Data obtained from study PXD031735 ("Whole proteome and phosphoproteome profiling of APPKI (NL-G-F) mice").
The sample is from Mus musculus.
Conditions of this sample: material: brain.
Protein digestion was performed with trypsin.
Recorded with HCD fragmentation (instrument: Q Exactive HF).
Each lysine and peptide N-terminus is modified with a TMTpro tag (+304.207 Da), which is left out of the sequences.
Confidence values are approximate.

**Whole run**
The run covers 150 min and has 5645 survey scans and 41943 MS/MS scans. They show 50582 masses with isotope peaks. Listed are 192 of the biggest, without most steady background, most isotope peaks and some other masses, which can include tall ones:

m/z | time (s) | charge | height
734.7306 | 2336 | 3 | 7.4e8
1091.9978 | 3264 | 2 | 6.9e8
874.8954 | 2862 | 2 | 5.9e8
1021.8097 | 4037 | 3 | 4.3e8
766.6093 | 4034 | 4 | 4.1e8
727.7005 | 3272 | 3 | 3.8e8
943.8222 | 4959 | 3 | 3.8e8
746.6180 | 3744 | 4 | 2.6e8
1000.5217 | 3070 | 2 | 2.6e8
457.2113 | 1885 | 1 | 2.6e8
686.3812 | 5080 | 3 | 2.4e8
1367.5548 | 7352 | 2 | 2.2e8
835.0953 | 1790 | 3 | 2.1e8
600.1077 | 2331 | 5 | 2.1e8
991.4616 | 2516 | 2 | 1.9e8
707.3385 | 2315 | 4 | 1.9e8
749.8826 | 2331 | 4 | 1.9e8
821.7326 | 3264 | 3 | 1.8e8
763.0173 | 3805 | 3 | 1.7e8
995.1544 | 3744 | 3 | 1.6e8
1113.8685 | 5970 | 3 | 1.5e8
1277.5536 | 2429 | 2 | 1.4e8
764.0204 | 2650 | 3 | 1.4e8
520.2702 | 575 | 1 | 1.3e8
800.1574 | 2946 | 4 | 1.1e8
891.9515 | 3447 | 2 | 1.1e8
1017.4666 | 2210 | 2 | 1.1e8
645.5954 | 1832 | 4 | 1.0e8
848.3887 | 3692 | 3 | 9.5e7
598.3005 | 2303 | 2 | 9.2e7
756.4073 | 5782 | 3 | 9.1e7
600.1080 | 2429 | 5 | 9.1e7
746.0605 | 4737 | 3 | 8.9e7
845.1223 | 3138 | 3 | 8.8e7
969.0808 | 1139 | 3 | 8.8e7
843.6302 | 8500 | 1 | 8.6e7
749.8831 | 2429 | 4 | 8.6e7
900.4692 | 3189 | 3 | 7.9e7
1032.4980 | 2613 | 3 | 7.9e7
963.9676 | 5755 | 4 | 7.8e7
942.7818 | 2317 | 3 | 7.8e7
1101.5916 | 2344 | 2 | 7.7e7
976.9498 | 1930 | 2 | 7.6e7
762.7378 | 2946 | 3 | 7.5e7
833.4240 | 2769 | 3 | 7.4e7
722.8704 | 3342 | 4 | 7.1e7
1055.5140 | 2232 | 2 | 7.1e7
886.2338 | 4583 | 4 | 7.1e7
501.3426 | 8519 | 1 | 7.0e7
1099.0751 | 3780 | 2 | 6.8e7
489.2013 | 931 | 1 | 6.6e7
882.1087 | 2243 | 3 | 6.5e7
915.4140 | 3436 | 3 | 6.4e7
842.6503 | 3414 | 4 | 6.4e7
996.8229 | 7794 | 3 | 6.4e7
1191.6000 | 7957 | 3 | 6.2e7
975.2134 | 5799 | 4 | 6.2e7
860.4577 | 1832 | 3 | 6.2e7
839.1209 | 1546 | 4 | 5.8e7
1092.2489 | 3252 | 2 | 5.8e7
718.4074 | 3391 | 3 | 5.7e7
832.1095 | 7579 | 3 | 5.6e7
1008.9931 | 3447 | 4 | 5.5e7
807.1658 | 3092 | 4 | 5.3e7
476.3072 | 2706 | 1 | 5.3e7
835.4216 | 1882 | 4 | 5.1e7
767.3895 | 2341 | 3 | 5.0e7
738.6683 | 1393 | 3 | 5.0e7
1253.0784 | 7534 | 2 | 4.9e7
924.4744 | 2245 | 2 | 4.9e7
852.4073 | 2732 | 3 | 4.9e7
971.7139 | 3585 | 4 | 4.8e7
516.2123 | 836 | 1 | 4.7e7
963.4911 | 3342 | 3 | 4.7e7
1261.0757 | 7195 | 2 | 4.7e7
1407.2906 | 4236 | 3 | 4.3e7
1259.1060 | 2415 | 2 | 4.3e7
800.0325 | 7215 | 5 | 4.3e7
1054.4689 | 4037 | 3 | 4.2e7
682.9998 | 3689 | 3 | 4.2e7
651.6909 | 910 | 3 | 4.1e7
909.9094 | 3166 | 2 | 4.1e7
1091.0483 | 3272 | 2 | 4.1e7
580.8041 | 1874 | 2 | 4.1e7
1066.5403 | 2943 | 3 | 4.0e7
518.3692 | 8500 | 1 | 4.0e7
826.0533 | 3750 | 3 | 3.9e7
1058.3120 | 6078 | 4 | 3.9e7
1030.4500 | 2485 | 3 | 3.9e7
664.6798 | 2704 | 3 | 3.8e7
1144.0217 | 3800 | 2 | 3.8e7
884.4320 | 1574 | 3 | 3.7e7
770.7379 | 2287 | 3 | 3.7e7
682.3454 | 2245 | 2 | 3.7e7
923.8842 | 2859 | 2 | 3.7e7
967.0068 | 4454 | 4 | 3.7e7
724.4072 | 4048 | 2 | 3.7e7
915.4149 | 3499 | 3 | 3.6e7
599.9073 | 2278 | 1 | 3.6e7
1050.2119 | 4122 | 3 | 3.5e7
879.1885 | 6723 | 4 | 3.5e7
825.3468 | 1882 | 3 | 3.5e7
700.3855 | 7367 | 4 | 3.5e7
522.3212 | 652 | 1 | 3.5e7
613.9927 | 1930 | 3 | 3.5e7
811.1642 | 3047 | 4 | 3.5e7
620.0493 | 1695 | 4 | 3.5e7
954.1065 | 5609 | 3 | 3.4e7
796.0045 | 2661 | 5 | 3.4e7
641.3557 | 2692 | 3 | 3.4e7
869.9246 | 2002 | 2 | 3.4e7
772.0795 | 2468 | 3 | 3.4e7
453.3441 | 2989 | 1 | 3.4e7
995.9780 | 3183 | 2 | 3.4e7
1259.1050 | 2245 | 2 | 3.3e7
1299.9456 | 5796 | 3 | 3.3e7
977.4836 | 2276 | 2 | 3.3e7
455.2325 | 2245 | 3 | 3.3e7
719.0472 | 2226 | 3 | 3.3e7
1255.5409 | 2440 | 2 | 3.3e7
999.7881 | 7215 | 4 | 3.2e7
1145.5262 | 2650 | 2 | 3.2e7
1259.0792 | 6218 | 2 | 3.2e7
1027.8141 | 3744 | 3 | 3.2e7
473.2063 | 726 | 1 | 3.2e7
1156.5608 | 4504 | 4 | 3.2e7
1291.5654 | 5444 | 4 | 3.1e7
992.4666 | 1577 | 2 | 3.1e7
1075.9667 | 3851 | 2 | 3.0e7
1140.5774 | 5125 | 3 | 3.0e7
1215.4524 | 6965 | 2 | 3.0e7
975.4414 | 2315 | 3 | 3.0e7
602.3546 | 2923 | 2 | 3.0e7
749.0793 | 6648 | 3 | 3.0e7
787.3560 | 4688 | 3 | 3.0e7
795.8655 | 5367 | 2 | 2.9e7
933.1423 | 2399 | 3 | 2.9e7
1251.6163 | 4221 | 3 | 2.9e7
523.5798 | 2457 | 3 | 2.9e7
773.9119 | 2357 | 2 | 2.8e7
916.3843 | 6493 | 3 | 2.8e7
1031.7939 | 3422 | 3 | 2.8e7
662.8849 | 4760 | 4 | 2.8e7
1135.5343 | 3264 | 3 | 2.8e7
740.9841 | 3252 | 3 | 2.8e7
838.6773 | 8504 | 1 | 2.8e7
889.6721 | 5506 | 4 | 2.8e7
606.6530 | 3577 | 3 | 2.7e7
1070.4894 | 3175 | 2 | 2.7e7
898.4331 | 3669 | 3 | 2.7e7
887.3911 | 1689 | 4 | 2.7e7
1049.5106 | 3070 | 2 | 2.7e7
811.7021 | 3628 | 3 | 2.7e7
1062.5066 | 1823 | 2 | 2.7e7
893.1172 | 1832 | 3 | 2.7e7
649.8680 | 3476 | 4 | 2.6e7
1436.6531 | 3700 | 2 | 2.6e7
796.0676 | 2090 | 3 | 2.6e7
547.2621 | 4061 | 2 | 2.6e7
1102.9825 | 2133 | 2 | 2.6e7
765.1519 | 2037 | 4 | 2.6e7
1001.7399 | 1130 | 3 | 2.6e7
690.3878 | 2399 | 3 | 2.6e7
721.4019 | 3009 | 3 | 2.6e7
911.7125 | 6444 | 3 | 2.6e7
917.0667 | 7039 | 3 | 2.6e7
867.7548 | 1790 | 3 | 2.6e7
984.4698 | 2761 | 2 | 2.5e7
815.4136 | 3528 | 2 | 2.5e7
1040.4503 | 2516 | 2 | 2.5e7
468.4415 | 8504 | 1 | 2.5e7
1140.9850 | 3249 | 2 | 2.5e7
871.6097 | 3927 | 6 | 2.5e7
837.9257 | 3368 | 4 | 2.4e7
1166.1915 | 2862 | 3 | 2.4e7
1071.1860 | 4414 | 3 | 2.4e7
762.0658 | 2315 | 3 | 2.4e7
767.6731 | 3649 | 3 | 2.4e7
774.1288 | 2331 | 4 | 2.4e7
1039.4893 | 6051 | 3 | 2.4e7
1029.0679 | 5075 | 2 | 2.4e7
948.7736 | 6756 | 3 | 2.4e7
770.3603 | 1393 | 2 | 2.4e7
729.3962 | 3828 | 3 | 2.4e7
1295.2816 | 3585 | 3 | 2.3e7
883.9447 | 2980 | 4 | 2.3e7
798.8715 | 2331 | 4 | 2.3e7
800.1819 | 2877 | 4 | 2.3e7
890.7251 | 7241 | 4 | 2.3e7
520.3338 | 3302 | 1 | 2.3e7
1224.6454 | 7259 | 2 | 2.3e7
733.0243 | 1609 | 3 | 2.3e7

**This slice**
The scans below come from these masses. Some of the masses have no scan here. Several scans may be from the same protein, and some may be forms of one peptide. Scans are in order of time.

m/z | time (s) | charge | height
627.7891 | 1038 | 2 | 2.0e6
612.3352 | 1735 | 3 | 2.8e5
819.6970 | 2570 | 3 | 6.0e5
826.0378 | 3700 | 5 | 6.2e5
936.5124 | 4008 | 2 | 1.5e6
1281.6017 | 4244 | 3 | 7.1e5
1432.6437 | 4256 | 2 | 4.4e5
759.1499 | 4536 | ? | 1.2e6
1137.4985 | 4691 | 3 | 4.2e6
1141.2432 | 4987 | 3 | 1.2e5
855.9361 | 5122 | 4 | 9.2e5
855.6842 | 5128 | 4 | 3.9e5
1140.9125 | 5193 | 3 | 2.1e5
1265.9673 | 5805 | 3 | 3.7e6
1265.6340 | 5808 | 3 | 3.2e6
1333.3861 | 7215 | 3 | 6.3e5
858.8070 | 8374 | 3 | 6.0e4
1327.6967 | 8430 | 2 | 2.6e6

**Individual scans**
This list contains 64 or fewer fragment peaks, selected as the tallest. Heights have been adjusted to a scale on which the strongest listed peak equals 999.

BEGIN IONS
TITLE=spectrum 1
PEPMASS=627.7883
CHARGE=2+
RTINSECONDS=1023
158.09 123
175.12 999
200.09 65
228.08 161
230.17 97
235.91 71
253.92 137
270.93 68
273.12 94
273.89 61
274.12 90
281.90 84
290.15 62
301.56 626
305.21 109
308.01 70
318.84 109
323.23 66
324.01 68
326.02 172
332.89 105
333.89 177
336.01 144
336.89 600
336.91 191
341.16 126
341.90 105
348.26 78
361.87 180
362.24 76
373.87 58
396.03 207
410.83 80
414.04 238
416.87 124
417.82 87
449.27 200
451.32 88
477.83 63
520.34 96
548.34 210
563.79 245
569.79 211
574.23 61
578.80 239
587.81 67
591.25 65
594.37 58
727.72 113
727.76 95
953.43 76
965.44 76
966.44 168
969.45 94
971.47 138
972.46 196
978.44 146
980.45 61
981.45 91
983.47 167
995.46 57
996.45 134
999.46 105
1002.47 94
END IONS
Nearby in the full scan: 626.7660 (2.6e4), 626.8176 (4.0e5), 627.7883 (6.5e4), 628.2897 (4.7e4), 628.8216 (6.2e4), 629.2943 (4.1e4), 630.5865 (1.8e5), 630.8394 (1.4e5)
Peak annotations:
m/z 158.09: y1-17
m/z 175.12: y1
m/z 273.12: y2-17
m/z 290.15: y2
m/z 305.21: cleaved tag
m/z 362.24: b1
m/z 449.27: b2
m/z 520.34: a3
m/z 548.34: b3
m/z 578.80: precursor-98^2
Best candidate: GSVSS(+79.97)YDR (40%) or GSVS(+79.97)SYDR (35%) or GSVSSY(+79.97)DR (25%)
The site of the modification is ambiguous.

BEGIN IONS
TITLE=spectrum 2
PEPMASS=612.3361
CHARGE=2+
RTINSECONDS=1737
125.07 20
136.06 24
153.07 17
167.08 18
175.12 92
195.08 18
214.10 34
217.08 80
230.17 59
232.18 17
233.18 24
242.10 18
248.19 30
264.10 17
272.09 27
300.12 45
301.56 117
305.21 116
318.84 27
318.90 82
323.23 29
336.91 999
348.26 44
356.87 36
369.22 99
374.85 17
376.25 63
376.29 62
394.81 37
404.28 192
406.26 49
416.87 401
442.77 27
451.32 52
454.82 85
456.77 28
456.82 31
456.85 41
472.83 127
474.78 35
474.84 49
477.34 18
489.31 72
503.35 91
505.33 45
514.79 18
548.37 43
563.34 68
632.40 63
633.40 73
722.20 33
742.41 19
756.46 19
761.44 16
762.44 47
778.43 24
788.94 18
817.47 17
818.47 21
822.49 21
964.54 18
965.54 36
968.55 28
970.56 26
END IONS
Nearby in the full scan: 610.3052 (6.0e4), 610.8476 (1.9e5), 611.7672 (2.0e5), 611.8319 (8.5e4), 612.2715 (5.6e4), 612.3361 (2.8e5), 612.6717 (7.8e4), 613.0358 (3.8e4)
Peak annotations: no ion series assigned
Best candidate: unidentified

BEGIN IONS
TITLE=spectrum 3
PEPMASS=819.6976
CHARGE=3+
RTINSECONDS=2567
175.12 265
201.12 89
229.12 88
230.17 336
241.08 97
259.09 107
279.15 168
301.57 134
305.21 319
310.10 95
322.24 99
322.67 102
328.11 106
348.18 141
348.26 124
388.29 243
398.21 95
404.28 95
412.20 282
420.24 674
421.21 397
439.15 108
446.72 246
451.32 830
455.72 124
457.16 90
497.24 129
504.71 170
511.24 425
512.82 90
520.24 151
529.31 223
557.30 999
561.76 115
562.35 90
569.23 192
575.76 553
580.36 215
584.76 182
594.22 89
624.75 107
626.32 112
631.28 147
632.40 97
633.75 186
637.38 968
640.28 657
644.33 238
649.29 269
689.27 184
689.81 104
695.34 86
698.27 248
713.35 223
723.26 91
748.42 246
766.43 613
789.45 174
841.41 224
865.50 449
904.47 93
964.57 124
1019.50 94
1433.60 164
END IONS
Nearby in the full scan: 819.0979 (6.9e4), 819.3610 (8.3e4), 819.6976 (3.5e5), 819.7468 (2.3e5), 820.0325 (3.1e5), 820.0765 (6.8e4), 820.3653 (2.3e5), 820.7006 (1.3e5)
Peak annotations:
m/z 201.12: int EV-28
m/z 229.12: int EV
m/z 241.08: int EE-18
m/z 259.09: int EE
m/z 279.15: b2^2
m/z 305.21: cleaved tag
m/z 322.67: b3^2
m/z 420.24: b1
m/z 421.21: b5-98^2
m/z 451.32: y1
m/z 504.71: b6-98^2
m/z 529.31: a2
m/z 557.30: b2
m/z 562.35: y2-18
m/z 569.23: b7-98^2
m/z 580.36: y2
m/z 626.32: b3-18
m/z 633.75: b8-98^2
m/z 637.38: y3
m/z 644.33: b3
m/z 698.27: b9-98^2
m/z 713.35: b4-98
m/z 748.42: y4-18
m/z 766.43: y4
m/z 841.41: b5-98
m/z 865.50: y5
m/z 964.57: y6
Best candidate: DHSS(+79.97)QS(+79.97)EEEVVEGEK (99%)

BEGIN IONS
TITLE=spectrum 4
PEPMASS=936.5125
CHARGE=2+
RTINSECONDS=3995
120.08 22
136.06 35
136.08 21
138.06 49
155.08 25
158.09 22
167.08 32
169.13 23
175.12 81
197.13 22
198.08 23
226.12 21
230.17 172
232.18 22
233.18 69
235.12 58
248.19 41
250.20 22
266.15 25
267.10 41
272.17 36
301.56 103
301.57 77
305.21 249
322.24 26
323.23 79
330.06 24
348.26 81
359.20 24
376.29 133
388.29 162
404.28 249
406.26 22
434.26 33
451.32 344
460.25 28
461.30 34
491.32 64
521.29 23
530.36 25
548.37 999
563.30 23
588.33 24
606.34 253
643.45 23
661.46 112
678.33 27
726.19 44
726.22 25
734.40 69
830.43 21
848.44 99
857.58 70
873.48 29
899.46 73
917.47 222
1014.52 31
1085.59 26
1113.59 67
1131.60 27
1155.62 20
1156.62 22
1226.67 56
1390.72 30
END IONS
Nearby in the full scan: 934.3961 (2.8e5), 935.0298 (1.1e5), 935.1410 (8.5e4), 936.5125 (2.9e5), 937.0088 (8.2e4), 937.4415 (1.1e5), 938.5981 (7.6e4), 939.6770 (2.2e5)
Peak annotations:
m/z 169.13: int PV-28
m/z 197.13: int PV
m/z 305.21: cleaved tag
m/z 376.29: a1
m/z 404.28: b1
m/z 451.32: y1
m/z 491.32: b2
m/z 530.36: y2-18
m/z 548.37: y2
m/z 588.33: b3-18
m/z 606.34: b3
m/z 643.45: y3-18
m/z 661.46: y3
m/z 734.40: b4
m/z 830.43: b5-18
m/z 848.44: b5
m/z 857.58: y5
m/z 917.47: b6-98
m/z 1014.52: b7-98
m/z 1113.59: b8-98
m/z 1226.67: b9-98
Best candidate: VSDQNS(+79.97)PVLPK (99%)

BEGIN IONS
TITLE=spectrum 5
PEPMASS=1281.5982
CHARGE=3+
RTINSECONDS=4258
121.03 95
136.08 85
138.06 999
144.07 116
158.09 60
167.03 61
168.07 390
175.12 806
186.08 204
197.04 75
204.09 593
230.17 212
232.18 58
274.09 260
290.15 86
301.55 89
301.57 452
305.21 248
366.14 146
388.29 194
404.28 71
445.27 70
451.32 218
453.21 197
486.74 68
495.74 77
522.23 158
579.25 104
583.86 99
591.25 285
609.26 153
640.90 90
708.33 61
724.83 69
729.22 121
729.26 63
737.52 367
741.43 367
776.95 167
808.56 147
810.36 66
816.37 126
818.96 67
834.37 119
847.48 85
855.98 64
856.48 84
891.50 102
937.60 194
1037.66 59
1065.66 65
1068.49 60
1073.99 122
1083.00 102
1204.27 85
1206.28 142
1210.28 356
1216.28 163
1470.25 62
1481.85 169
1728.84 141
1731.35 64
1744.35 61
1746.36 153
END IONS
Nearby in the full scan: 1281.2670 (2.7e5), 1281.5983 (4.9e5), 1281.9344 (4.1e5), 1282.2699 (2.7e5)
Peak annotations:
m/z 136.08: imm. Y
m/z 158.09: y1-17
m/z 175.12: y1
m/z 290.15: y2
m/z 305.21: cleaved tag
m/z 453.21: y3
m/z 522.23: y4-98
m/z 583.86: b6^2
m/z 609.26: y5-98
m/z 708.33: y6-98
m/z 737.52: b1
m/z 808.56: b2
m/z 937.60: b3
m/z 1037.66: a5
m/z 1065.66: b5
Best candidate: KAEGATLS(+79.97)NATGAVESTSQAGDRGSVSS(+79.97)YDR selected as M+2 (25%) or KAEGATLSNATGAVES(+79.97)TSQAGDRGSVSS(+79.97)YDR selected as M+2 (10%) or KAEGATLSNAT(+79.97)GAVESTSQAGDRGSVSS(+79.97)YDR selected as M+2 (10%) or KAEGATLSNATGAVESTSQAGDRGS(+79.97)VSS(+79.97)YDR selected as M+2 (10%) or something unlisted (45%)
The site of the modification is ambiguous.

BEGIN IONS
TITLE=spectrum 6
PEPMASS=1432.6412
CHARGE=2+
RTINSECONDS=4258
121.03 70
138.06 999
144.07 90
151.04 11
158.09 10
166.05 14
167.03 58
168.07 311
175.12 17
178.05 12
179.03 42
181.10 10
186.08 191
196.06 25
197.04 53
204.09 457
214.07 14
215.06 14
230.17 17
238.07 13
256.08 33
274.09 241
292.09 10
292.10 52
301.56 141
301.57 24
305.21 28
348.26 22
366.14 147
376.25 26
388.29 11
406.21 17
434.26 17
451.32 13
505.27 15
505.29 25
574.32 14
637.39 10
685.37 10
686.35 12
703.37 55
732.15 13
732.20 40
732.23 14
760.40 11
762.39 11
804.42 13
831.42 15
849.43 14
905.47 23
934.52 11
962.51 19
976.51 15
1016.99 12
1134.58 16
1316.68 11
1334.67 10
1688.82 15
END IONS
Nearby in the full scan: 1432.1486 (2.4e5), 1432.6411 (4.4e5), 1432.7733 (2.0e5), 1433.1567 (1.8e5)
Peak annotations:
m/z 158.09: y1-17
m/z 175.12: y1
m/z 305.21: cleaved tag
m/z 348.26: a1
m/z 376.25: b1
m/z 406.21: y4
m/z 505.27: y5
m/z 505.29: b2
m/z 574.32: b3-98
m/z 685.37: y7-18
m/z 686.35: y7-17
m/z 703.37: y7
m/z 762.39: b5-98
m/z 804.42: y8
m/z 849.43: b6-98
m/z 905.47: y9
m/z 962.51: b7-98
m/z 976.51: y10
m/z 1134.58: y12
m/z 1316.68: y14-18
Best candidate: AES(+79.97)TSSISST(+79.97)N(+0.98)SLSAATTPTVGSSR (55%) or AES(+79.97)TSSISSTNS(+79.97)LSAATTPTVGSSR selected as M+1 (5%) or AES(+79.97)TSSISS(+79.97)TNSLSAATTPTVGSSR selected as M+1 (5%) or AES(+79.97)TSSIS(+79.97)STNSLSAATTPTVGSSR selected as M+1 (5%) or something unlisted (30%)

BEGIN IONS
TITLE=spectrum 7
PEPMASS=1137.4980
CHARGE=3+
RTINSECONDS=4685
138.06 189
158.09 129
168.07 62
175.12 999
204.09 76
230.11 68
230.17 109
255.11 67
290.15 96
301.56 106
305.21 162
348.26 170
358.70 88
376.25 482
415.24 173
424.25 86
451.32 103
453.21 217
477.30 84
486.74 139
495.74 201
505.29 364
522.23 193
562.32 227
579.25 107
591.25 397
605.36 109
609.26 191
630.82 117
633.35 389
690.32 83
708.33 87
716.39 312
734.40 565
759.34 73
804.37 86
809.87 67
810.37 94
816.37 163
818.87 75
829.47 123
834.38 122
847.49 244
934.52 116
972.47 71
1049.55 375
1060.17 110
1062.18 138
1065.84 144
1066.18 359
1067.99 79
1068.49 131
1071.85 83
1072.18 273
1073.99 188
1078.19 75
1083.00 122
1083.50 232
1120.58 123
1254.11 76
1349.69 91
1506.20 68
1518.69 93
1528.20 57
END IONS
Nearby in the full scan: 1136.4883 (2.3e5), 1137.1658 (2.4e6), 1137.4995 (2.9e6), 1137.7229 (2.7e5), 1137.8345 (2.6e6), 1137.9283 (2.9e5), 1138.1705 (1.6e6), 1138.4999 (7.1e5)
Peak annotations:
m/z 158.09: y1-17
m/z 175.12: y1
m/z 230.11: int GAT
m/z 290.15: y2
m/z 305.21: cleaved tag
m/z 348.26: a1
m/z 376.25: b1
m/z 453.21: y3
m/z 477.30: a2
m/z 505.29: b2
m/z 522.23: y4-18
m/z 562.32: b3
m/z 605.36: a4
m/z 609.26: y5-98
m/z 633.35: b4
m/z 708.33: y6-98
m/z 716.39: b5-18
m/z 734.40: b5
m/z 829.47: b6-18
m/z 847.49: b6
m/z 934.52: b7
m/z 1049.55: b8
m/z 1120.58: b9
m/z 1349.69: b12
Best candidate: AEGATLSN(+0.98)ATGAVESTSQAGDRGS(+79.97)VS(+79.97)SYDR selected as M+1 (90%)

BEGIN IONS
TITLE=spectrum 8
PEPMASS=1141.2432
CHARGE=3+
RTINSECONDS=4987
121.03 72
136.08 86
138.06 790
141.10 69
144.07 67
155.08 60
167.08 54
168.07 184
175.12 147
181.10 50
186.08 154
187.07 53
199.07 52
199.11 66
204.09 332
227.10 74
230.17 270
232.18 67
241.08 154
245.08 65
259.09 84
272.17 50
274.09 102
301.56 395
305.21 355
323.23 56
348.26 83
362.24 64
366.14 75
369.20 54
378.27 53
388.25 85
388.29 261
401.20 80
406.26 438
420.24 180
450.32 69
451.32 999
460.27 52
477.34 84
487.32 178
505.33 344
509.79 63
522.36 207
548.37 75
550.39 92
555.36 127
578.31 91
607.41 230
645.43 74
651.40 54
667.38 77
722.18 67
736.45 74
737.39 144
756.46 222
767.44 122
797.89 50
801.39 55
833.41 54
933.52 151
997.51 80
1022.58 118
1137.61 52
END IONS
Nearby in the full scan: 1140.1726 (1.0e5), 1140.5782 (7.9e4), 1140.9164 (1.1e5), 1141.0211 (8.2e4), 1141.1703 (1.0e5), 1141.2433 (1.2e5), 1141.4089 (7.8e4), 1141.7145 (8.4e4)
Peak annotations:
m/z 305.21: cleaved tag
m/z 378.27: a1
m/z 406.26: b1
m/z 451.32: y1
m/z 477.34: a2
m/z 487.32: b2-18
m/z 505.33: b2
m/z 522.36: y2
m/z 651.40: y3
m/z 756.46: b5-98
m/z 1022.58: y7
m/z 1137.61: y8
Best candidate: TVPAT(+79.97)PPRTGS(+79.97)PLTVATGNDQAATEAK selected as M+2 (55%) or TVPAT(+79.97)PPRTGSPLTVAT(+79.97)GNDQAATEAK selected as M+2 (10%) or TVPAT(+79.97)PPRTGSPLT(+79.97)VATGNDQAATEAK selected as M+2 (10%) or TVPAT(+79.97)PPRT(+79.97)GSPLTVATGNDQAATEAK selected as M+2 (5%) or something unlisted (20%)
The site of the modification is ambiguous.

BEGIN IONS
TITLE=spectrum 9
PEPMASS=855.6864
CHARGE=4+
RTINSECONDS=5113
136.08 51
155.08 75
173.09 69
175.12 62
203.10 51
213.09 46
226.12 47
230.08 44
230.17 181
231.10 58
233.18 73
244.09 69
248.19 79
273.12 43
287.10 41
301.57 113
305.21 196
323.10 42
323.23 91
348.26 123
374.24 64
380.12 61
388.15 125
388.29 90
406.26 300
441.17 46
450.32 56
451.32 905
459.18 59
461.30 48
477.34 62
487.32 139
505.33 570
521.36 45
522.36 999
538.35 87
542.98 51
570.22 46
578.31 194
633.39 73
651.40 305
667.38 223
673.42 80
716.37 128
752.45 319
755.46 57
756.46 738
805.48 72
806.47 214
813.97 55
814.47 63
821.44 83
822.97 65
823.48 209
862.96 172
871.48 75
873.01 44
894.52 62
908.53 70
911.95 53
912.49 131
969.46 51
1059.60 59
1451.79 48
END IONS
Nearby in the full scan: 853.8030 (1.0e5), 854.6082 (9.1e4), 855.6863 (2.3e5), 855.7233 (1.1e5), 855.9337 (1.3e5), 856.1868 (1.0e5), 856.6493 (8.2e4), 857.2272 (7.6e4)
Peak annotations:
m/z 155.08: int AT-18
m/z 173.09: int AT
m/z 203.10: int TE-28
m/z 213.09: int TE-18
m/z 230.08: int ND
m/z 231.10: int TE
m/z 244.09: int DQ
m/z 273.12: int TGN
m/z 287.10: int GND
m/z 305.21: cleaved tag
m/z 388.15: int TGND
m/z 406.26: b1
m/z 451.32: y1
m/z 477.34: a2
m/z 487.32: b2-18
m/z 505.33: b2
m/z 522.36: y2
m/z 633.39: y3-18
m/z 651.40: y3
m/z 673.42: b4
m/z 716.37: b11-98^2
m/z 752.45: y4
m/z 756.46: b5-98
m/z 805.48: y5-18
m/z 806.47: y5-17
m/z 821.44: b13-98^2
m/z 823.48: y5
m/z 894.52: y6
m/z 911.95: b14-18^2
Best candidate: TVPAT(+79.97)PPRTGS(+79.97)PLTVATGNDQAATEAK (80%) or TVPAT(+79.97)PPRT(+79.97)GSPLTVATGNDQAATEAK (10%) or something unlisted (10%)
The site of the modification is ambiguous.

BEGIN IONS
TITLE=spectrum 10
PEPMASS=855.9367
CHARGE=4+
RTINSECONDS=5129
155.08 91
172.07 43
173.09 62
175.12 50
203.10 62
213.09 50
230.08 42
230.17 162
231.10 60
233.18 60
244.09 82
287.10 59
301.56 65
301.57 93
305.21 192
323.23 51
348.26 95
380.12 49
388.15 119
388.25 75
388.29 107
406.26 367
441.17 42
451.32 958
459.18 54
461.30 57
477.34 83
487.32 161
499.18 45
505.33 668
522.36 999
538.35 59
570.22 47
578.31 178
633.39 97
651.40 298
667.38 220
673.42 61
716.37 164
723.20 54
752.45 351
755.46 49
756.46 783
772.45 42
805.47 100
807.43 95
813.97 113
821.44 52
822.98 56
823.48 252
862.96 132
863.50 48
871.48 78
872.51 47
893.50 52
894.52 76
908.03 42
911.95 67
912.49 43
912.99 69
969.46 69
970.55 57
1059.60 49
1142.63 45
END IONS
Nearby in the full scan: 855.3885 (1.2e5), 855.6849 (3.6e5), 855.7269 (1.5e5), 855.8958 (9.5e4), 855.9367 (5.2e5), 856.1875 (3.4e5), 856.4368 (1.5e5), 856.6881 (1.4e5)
Peak annotations:
m/z 155.08: int AT-18
m/z 172.07: int GN
m/z 173.09: int AT
m/z 203.10: int TE-28
m/z 213.09: int TE-18
m/z 230.08: int ND
m/z 231.10: int TE
m/z 244.09: int DQ
m/z 287.10: int GND
m/z 305.21: cleaved tag
m/z 388.15: int TGND
m/z 406.26: b1
m/z 451.32: y1
m/z 477.34: a2
m/z 487.32: b2-18
m/z 505.33: b2
m/z 522.36: y2
m/z 633.39: y3-18
m/z 651.40: y3
m/z 673.42: b4
m/z 716.37: b11-98^2
m/z 752.45: y4
m/z 756.46: b5-98
m/z 805.47: y5-18
m/z 821.44: b13-98^2
m/z 823.48: y5
m/z 894.52: y6
m/z 911.95: b14-18^2
Best candidate: TVPAT(+79.97)PPRTGS(+79.97)PLTVATGNDQAATEAK selected as M+1 (80%) or TVPAT(+79.97)PPRT(+79.97)GSPLTVATGNDQAATEAK selected as M+1 (10%) or something unlisted (10%)
The site of the modification is ambiguous.

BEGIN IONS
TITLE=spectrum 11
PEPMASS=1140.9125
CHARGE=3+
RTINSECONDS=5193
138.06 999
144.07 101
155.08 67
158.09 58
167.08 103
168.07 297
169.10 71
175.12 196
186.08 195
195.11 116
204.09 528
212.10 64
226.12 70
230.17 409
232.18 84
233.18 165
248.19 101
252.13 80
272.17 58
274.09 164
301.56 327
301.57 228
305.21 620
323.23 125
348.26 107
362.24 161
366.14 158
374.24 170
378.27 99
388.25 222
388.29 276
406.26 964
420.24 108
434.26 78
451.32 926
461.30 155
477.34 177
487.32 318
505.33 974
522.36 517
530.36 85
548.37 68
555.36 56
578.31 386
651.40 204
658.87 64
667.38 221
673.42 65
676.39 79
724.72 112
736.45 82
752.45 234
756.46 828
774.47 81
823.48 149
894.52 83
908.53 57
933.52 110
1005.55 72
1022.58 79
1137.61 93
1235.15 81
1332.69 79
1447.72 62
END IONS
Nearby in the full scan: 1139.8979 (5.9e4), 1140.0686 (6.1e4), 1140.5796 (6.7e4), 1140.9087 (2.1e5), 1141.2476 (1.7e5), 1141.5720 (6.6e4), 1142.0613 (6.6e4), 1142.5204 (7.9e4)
Peak annotations:
m/z 169.10: int PA
m/z 195.11: int PP
m/z 305.21: cleaved tag
m/z 378.27: a1
m/z 406.26: b1
m/z 451.32: y1
m/z 477.34: a2
m/z 487.32: b2-18
m/z 505.33: b2
m/z 522.36: y2
m/z 651.40: y3
m/z 673.42: b4
m/z 676.39: b11-98^2
m/z 752.45: y4
m/z 756.46: b5-18
m/z 774.47: b5
m/z 823.48: y5
m/z 894.52: y6
m/z 1005.55: y7-17
m/z 1022.58: y7
m/z 1137.61: y8
Best candidate: TVPATPPRTGS(+79.97)PLTVAT(+79.97)GNDQAATEAK selected as M+1 (40%) or TVPATPPRTGS(+79.97)PLT(+79.97)VATGNDQAATEAK selected as M+1 (30%) or TVPAT(+79.97)PPRTGSPLTVAT(+79.97)GNDQAATEAK selected as M+1 (10%) or TVPAT(+79.97)PPRTGSPLT(+79.97)VATGNDQAATEAK selected as M+1 (5%) or something unlisted (15%)
The site of the modification is ambiguous.

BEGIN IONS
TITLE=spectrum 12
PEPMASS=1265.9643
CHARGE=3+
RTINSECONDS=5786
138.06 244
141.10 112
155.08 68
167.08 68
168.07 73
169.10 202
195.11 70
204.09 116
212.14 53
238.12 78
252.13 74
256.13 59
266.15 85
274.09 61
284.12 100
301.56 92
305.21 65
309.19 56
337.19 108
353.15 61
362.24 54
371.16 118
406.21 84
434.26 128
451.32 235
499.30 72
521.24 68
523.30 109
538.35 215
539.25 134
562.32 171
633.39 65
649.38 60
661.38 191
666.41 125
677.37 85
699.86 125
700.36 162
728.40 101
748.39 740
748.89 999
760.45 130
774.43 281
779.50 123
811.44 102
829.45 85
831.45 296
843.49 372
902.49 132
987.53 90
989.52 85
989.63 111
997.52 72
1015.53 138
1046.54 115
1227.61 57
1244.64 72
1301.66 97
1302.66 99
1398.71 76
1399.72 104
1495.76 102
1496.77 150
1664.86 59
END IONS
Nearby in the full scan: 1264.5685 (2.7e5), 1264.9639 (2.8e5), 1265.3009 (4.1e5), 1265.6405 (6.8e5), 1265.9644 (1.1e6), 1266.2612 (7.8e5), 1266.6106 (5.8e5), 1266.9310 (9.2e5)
Peak annotations:
m/z 238.12: int SPA-18
m/z 252.13: int PPG
m/z 256.13: int SPA
m/z 266.15: int PPA
m/z 284.12: int PAD
m/z 305.21: cleaved tag
m/z 337.19: int PPAA
m/z 371.16: int PADS
m/z 406.21: int PGPPG
m/z 434.26: b1
m/z 523.30: y5
m/z 539.25: int PPAASD
m/z 562.32: b2
m/z 633.39: a3
m/z 661.38: b3
m/z 677.37: y7
m/z 699.86: y16^2
m/z 700.36: y16^2 isotope
m/z 748.39: y17^2
m/z 748.89: y17^2 isotope
m/z 760.45: b4
m/z 774.43: y8
m/z 831.45: y9
m/z 843.49: b5-98
m/z 902.49: y10
m/z 989.52: y11
m/z 1046.54: y12
m/z 1227.61: y14-17
m/z 1244.64: y14
m/z 1301.66: y15
m/z 1302.66: y15 isotope
m/z 1398.71: y16
m/z 1399.72: y16 isotope
m/z 1495.76: y17
m/z 1496.77: y17 isotope
Best candidate: EQVVT(+79.97)PPAASDIPADSPAPAPPGPTGSAGPPGPPGPR selected as M+2 (55%) or EQVVTPPAASDIPADS(+79.97)PAPAPPGPTGSAGPPGPPGPR selected as M+2 (30%) or something unlisted (15%)
The site of the modification is ambiguous.

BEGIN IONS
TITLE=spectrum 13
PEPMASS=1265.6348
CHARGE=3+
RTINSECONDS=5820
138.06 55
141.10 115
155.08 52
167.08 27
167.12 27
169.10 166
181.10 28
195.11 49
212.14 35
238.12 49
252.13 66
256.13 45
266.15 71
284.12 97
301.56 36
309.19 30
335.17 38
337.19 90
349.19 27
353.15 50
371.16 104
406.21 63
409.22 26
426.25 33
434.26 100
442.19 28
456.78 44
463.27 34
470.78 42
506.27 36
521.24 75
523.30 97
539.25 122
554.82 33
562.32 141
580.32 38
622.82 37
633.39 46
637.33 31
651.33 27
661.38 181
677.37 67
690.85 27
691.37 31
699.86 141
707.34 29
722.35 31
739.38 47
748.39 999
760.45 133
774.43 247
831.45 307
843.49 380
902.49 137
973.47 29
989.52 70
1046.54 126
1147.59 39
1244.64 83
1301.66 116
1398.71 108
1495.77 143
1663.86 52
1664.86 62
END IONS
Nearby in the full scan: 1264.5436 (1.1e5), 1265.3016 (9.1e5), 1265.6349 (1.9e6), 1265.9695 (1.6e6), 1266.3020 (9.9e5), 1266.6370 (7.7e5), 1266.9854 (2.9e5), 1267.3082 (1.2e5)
Peak annotations:
m/z 141.10: int PA-28
m/z 155.08: int PG
m/z 167.12: int PP-28
m/z 169.10: int PA
m/z 195.11: int PP
m/z 238.12: int SPA-18
m/z 252.13: int PPG
m/z 256.13: int SPA
m/z 266.15: int PPA
m/z 284.12: int PAD
m/z 337.19: int PPAA
m/z 349.19: int PPGP
m/z 371.16: int PADS
m/z 406.21: int PGPPG
m/z 409.22: y4-17
m/z 426.25: y4
m/z 434.26: b1
m/z 442.19: int PAASD
m/z 506.27: y5-17
m/z 523.30: y5
m/z 539.25: int PPAASD
m/z 562.32: b2
m/z 580.32: y6
m/z 622.82: y14^2
m/z 633.39: a3
m/z 651.33: y15^2
m/z 661.38: b3
m/z 677.37: y7
m/z 690.85: y16-18^2
m/z 699.86: y16^2
m/z 739.38: y17-18^2
m/z 748.39: y17^2
m/z 760.45: b4
m/z 774.43: y8
m/z 831.45: y9
m/z 843.49: b5-98
m/z 902.49: y10
m/z 989.52: y11
m/z 1046.54: y12
m/z 1147.59: y13
m/z 1244.64: y14
m/z 1301.66: y15
m/z 1398.71: y16
m/z 1495.77: y17
m/z 1663.86: y19
m/z 1664.86: y19 isotope
Best candidate: EQVVT(+79.97)PPAASDIPADSPAPAPPGPTGSAGPPGPPGPR selected as M+1 (98%)

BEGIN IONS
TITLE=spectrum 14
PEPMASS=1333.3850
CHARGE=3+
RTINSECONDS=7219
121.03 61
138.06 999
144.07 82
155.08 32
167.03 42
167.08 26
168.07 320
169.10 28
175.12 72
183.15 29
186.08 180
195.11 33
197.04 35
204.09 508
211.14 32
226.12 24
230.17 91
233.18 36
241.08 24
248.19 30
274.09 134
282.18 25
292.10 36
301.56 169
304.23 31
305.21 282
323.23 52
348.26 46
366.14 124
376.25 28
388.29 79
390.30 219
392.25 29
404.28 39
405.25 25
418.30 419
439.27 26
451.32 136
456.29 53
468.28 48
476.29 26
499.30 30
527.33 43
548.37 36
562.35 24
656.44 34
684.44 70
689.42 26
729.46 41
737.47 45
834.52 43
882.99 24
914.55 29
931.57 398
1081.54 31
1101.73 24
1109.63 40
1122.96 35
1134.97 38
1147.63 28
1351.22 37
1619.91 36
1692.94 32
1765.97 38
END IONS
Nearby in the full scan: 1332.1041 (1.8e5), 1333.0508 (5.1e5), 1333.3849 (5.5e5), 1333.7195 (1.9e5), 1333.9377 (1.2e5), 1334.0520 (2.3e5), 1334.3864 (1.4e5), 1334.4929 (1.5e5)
Peak annotations:
m/z 175.12: y1
m/z 282.18: int PIA
m/z 305.21: cleaved tag
m/z 390.30: a1
m/z 405.25: int PPPI
m/z 418.30: b1
m/z 439.27: y4-17
m/z 456.29: y4
m/z 476.29: int PPPIA
m/z 527.33: y5
m/z 684.44: int PPGK
m/z 737.47: y7
m/z 834.52: y8
m/z 914.55: y9-17
m/z 931.57: y9
m/z 1081.54: y10-17
m/z 1101.73: b5
Best candidate: LPPGKPGVGDVSRPFS(+79.97)PPIHSSS(+79.97)PPPIAPLAR selected as M+2 (45%) or LPPGKPGVGDVS(+79.97)RPFSPPIHSSS(+79.97)PPPIAPLAR selected as M+2 (15%) or LPPGKPGVGDVSRPFSPPIHS(+79.97)SS(+79.97)PPPIAPLAR selected as M+2 (10%) or LPPGKPGVGDVSRPFSPPIHSS(+79.97)S(+79.97)PPPIAPLAR selected as M+2 (5%) or something unlisted (25%)
The site of the modification is ambiguous.

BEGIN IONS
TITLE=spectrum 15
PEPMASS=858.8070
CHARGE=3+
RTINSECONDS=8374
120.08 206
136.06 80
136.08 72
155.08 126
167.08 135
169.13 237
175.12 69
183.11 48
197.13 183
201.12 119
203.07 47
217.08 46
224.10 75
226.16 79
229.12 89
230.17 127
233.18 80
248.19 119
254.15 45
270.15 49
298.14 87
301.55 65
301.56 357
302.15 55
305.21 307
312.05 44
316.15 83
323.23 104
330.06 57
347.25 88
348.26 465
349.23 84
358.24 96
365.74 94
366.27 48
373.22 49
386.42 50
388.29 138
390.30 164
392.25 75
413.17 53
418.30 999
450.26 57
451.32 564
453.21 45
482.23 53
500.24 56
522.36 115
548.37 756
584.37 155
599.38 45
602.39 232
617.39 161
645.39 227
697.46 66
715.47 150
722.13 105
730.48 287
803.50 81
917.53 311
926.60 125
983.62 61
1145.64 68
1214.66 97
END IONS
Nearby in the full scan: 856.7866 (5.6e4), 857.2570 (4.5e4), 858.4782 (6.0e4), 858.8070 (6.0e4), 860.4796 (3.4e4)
Peak annotations:
m/z 120.08: imm. F
m/z 155.08: int GP
m/z 169.13: int PV-28
m/z 183.11: int SI-18
m/z 197.13: int PV
m/z 201.12: int SI
m/z 203.07: int SD
m/z 229.12: int DL
m/z 254.15: int GPV
m/z 298.14: int ISD-18
m/z 302.15: int FGP
m/z 305.21: cleaved tag
m/z 316.15: int ISD
m/z 365.74: y4-98^2
m/z 390.30: a1
m/z 418.30: b1
m/z 451.32: y1
m/z 500.24: int PSISD
m/z 548.37: y2
m/z 584.37: b3-18
m/z 602.39: b3
m/z 617.39: y3-98
m/z 697.46: b4-18
m/z 715.47: b4
m/z 730.48: y4-98
m/z 917.53: b6
m/z 926.60: y6-98
m/z 983.62: y7-98
m/z 1145.64: b8
m/z 1214.66: b9-18
Best candidate: LPSISDLDSIFGPVLS(+79.97)PK selected as M+1 (95%)

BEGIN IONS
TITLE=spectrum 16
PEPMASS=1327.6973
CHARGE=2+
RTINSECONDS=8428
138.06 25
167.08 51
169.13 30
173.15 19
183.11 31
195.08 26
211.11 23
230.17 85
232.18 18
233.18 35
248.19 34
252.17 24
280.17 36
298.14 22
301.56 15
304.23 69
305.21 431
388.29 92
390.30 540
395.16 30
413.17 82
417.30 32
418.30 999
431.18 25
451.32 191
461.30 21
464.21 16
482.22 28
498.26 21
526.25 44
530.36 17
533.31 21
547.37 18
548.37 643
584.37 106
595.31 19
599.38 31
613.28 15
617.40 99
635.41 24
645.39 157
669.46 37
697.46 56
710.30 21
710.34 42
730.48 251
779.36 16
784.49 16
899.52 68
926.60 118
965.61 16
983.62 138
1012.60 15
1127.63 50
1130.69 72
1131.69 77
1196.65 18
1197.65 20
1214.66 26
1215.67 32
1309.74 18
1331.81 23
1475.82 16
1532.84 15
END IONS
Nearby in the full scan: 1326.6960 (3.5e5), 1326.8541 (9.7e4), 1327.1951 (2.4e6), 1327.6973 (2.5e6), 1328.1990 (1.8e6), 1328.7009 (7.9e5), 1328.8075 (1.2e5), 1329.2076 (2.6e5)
Peak annotations:
m/z 305.21: cleaved tag
m/z 390.30: a1
m/z 418.30: b1
m/z 431.18: int SDLD
m/z 451.32: y1
m/z 530.36: y2-18
m/z 548.37: y2
m/z 584.37: b3-98
m/z 617.40: y3-98
m/z 697.46: b4-98
m/z 730.48: y4-98
m/z 784.49: b5-98
m/z 899.52: b6-98
m/z 926.60: y6-98
m/z 983.62: y7-98
m/z 1012.60: b7-98
m/z 1127.63: b8-98
m/z 1130.69: y8-98
m/z 1131.69: y8-98 isotope
m/z 1214.66: b9-98
m/z 1215.67: b9-98 isotope
Best candidate: LPS(+79.97)ISDLDSIFGPVLS(+79.97)PK selected as M+1 (85%) or LPSIS(+79.97)DLDSIFGPVLS(+79.97)PK selected as M+1 (15%)
The site of the modification is ambiguous.

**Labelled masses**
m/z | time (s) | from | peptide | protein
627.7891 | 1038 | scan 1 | GSVSS(+79.97)YDR (site uncertain) | Pacsin1
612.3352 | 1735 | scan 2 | not assigned | -
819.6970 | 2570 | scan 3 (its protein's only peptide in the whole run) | DHSS(+79.97)QS(+79.97)EEEVVEGEK | Bnip3l (rests on one peptide)
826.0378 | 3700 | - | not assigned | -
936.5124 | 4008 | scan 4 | VSDQNS(+79.97)PVLPK | Usp24
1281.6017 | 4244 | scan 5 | KAEGATLS(+79.97)NATGAVESTSQAGDRGSVSS(+79.97)YDR selected as M+2 (only a guess) | Pacsin1, if the peptide is right
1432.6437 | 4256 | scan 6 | AES(+79.97)TSSISST(+79.97)N(+0.98)SLSAATTPTVGSSR (uncertain) | Sgip1, if the peptide is right
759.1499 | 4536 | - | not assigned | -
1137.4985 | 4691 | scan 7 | AEGATLSN(+0.98)ATGAVESTSQAGDRGS(+79.97)VS(+79.97)SYDR selected as M+1 | Pacsin1
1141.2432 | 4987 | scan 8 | TVPAT(+79.97)PPRTGS(+79.97)PLTVATGNDQAATEAK selected as M+2 (uncertain) | Sgip1, if the peptide is right
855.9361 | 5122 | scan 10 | TVPAT(+79.97)PPRTGS(+79.97)PLTVATGNDQAATEAK selected as M+1 (site uncertain) | Sgip1
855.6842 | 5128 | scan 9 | TVPAT(+79.97)PPRTGS(+79.97)PLTVATGNDQAATEAK (site uncertain) | Sgip1
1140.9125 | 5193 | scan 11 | TVPATPPRTGS(+79.97)PLTVAT(+79.97)GNDQAATEAK selected as M+1 (site uncertain) | Sgip1
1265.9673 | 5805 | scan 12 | EQVVT(+79.97)PPAASDIPADSPAPAPPGPTGSAGPPGPPGPR selected as M+2 (site uncertain) | Sgip1
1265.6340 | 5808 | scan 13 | EQVVT(+79.97)PPAASDIPADSPAPAPPGPTGSAGPPGPPGPR selected as M+1 | Sgip1
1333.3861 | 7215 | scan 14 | LPPGKPGVGDVSRPFS(+79.97)PPIHSSS(+79.97)PPPIAPLAR selected as M+2 (only a guess) | Sgip1, if the peptide is right
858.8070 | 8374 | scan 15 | LPSISDLDSIFGPVLS(+79.97)PK selected as M+1 | Sgip1
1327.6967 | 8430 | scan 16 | LPS(+79.97)ISDLDSIFGPVLS(+79.97)PK selected as M+1 (site uncertain) | Sgip1

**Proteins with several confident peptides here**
- Scans 1 and 7: 2 peptides of Protein kinase C and casein kinase substrate in neurons protein 1 (Pacsin1, Q61644). These scans cover residues 320-349 of its 441 residues. Scan 5 may belong here too.
- Scans 9, 10, 11, 12, 13, 15 and 16: 3 peptides of SH3-containing GRB2-like protein 3-interacting protein 1 (Sgip1, Q8VD37). These scans cover residues 255-281, 285-302 and 331-367 of its 806 residues. Scans 6, 8 and 14 may belong here too.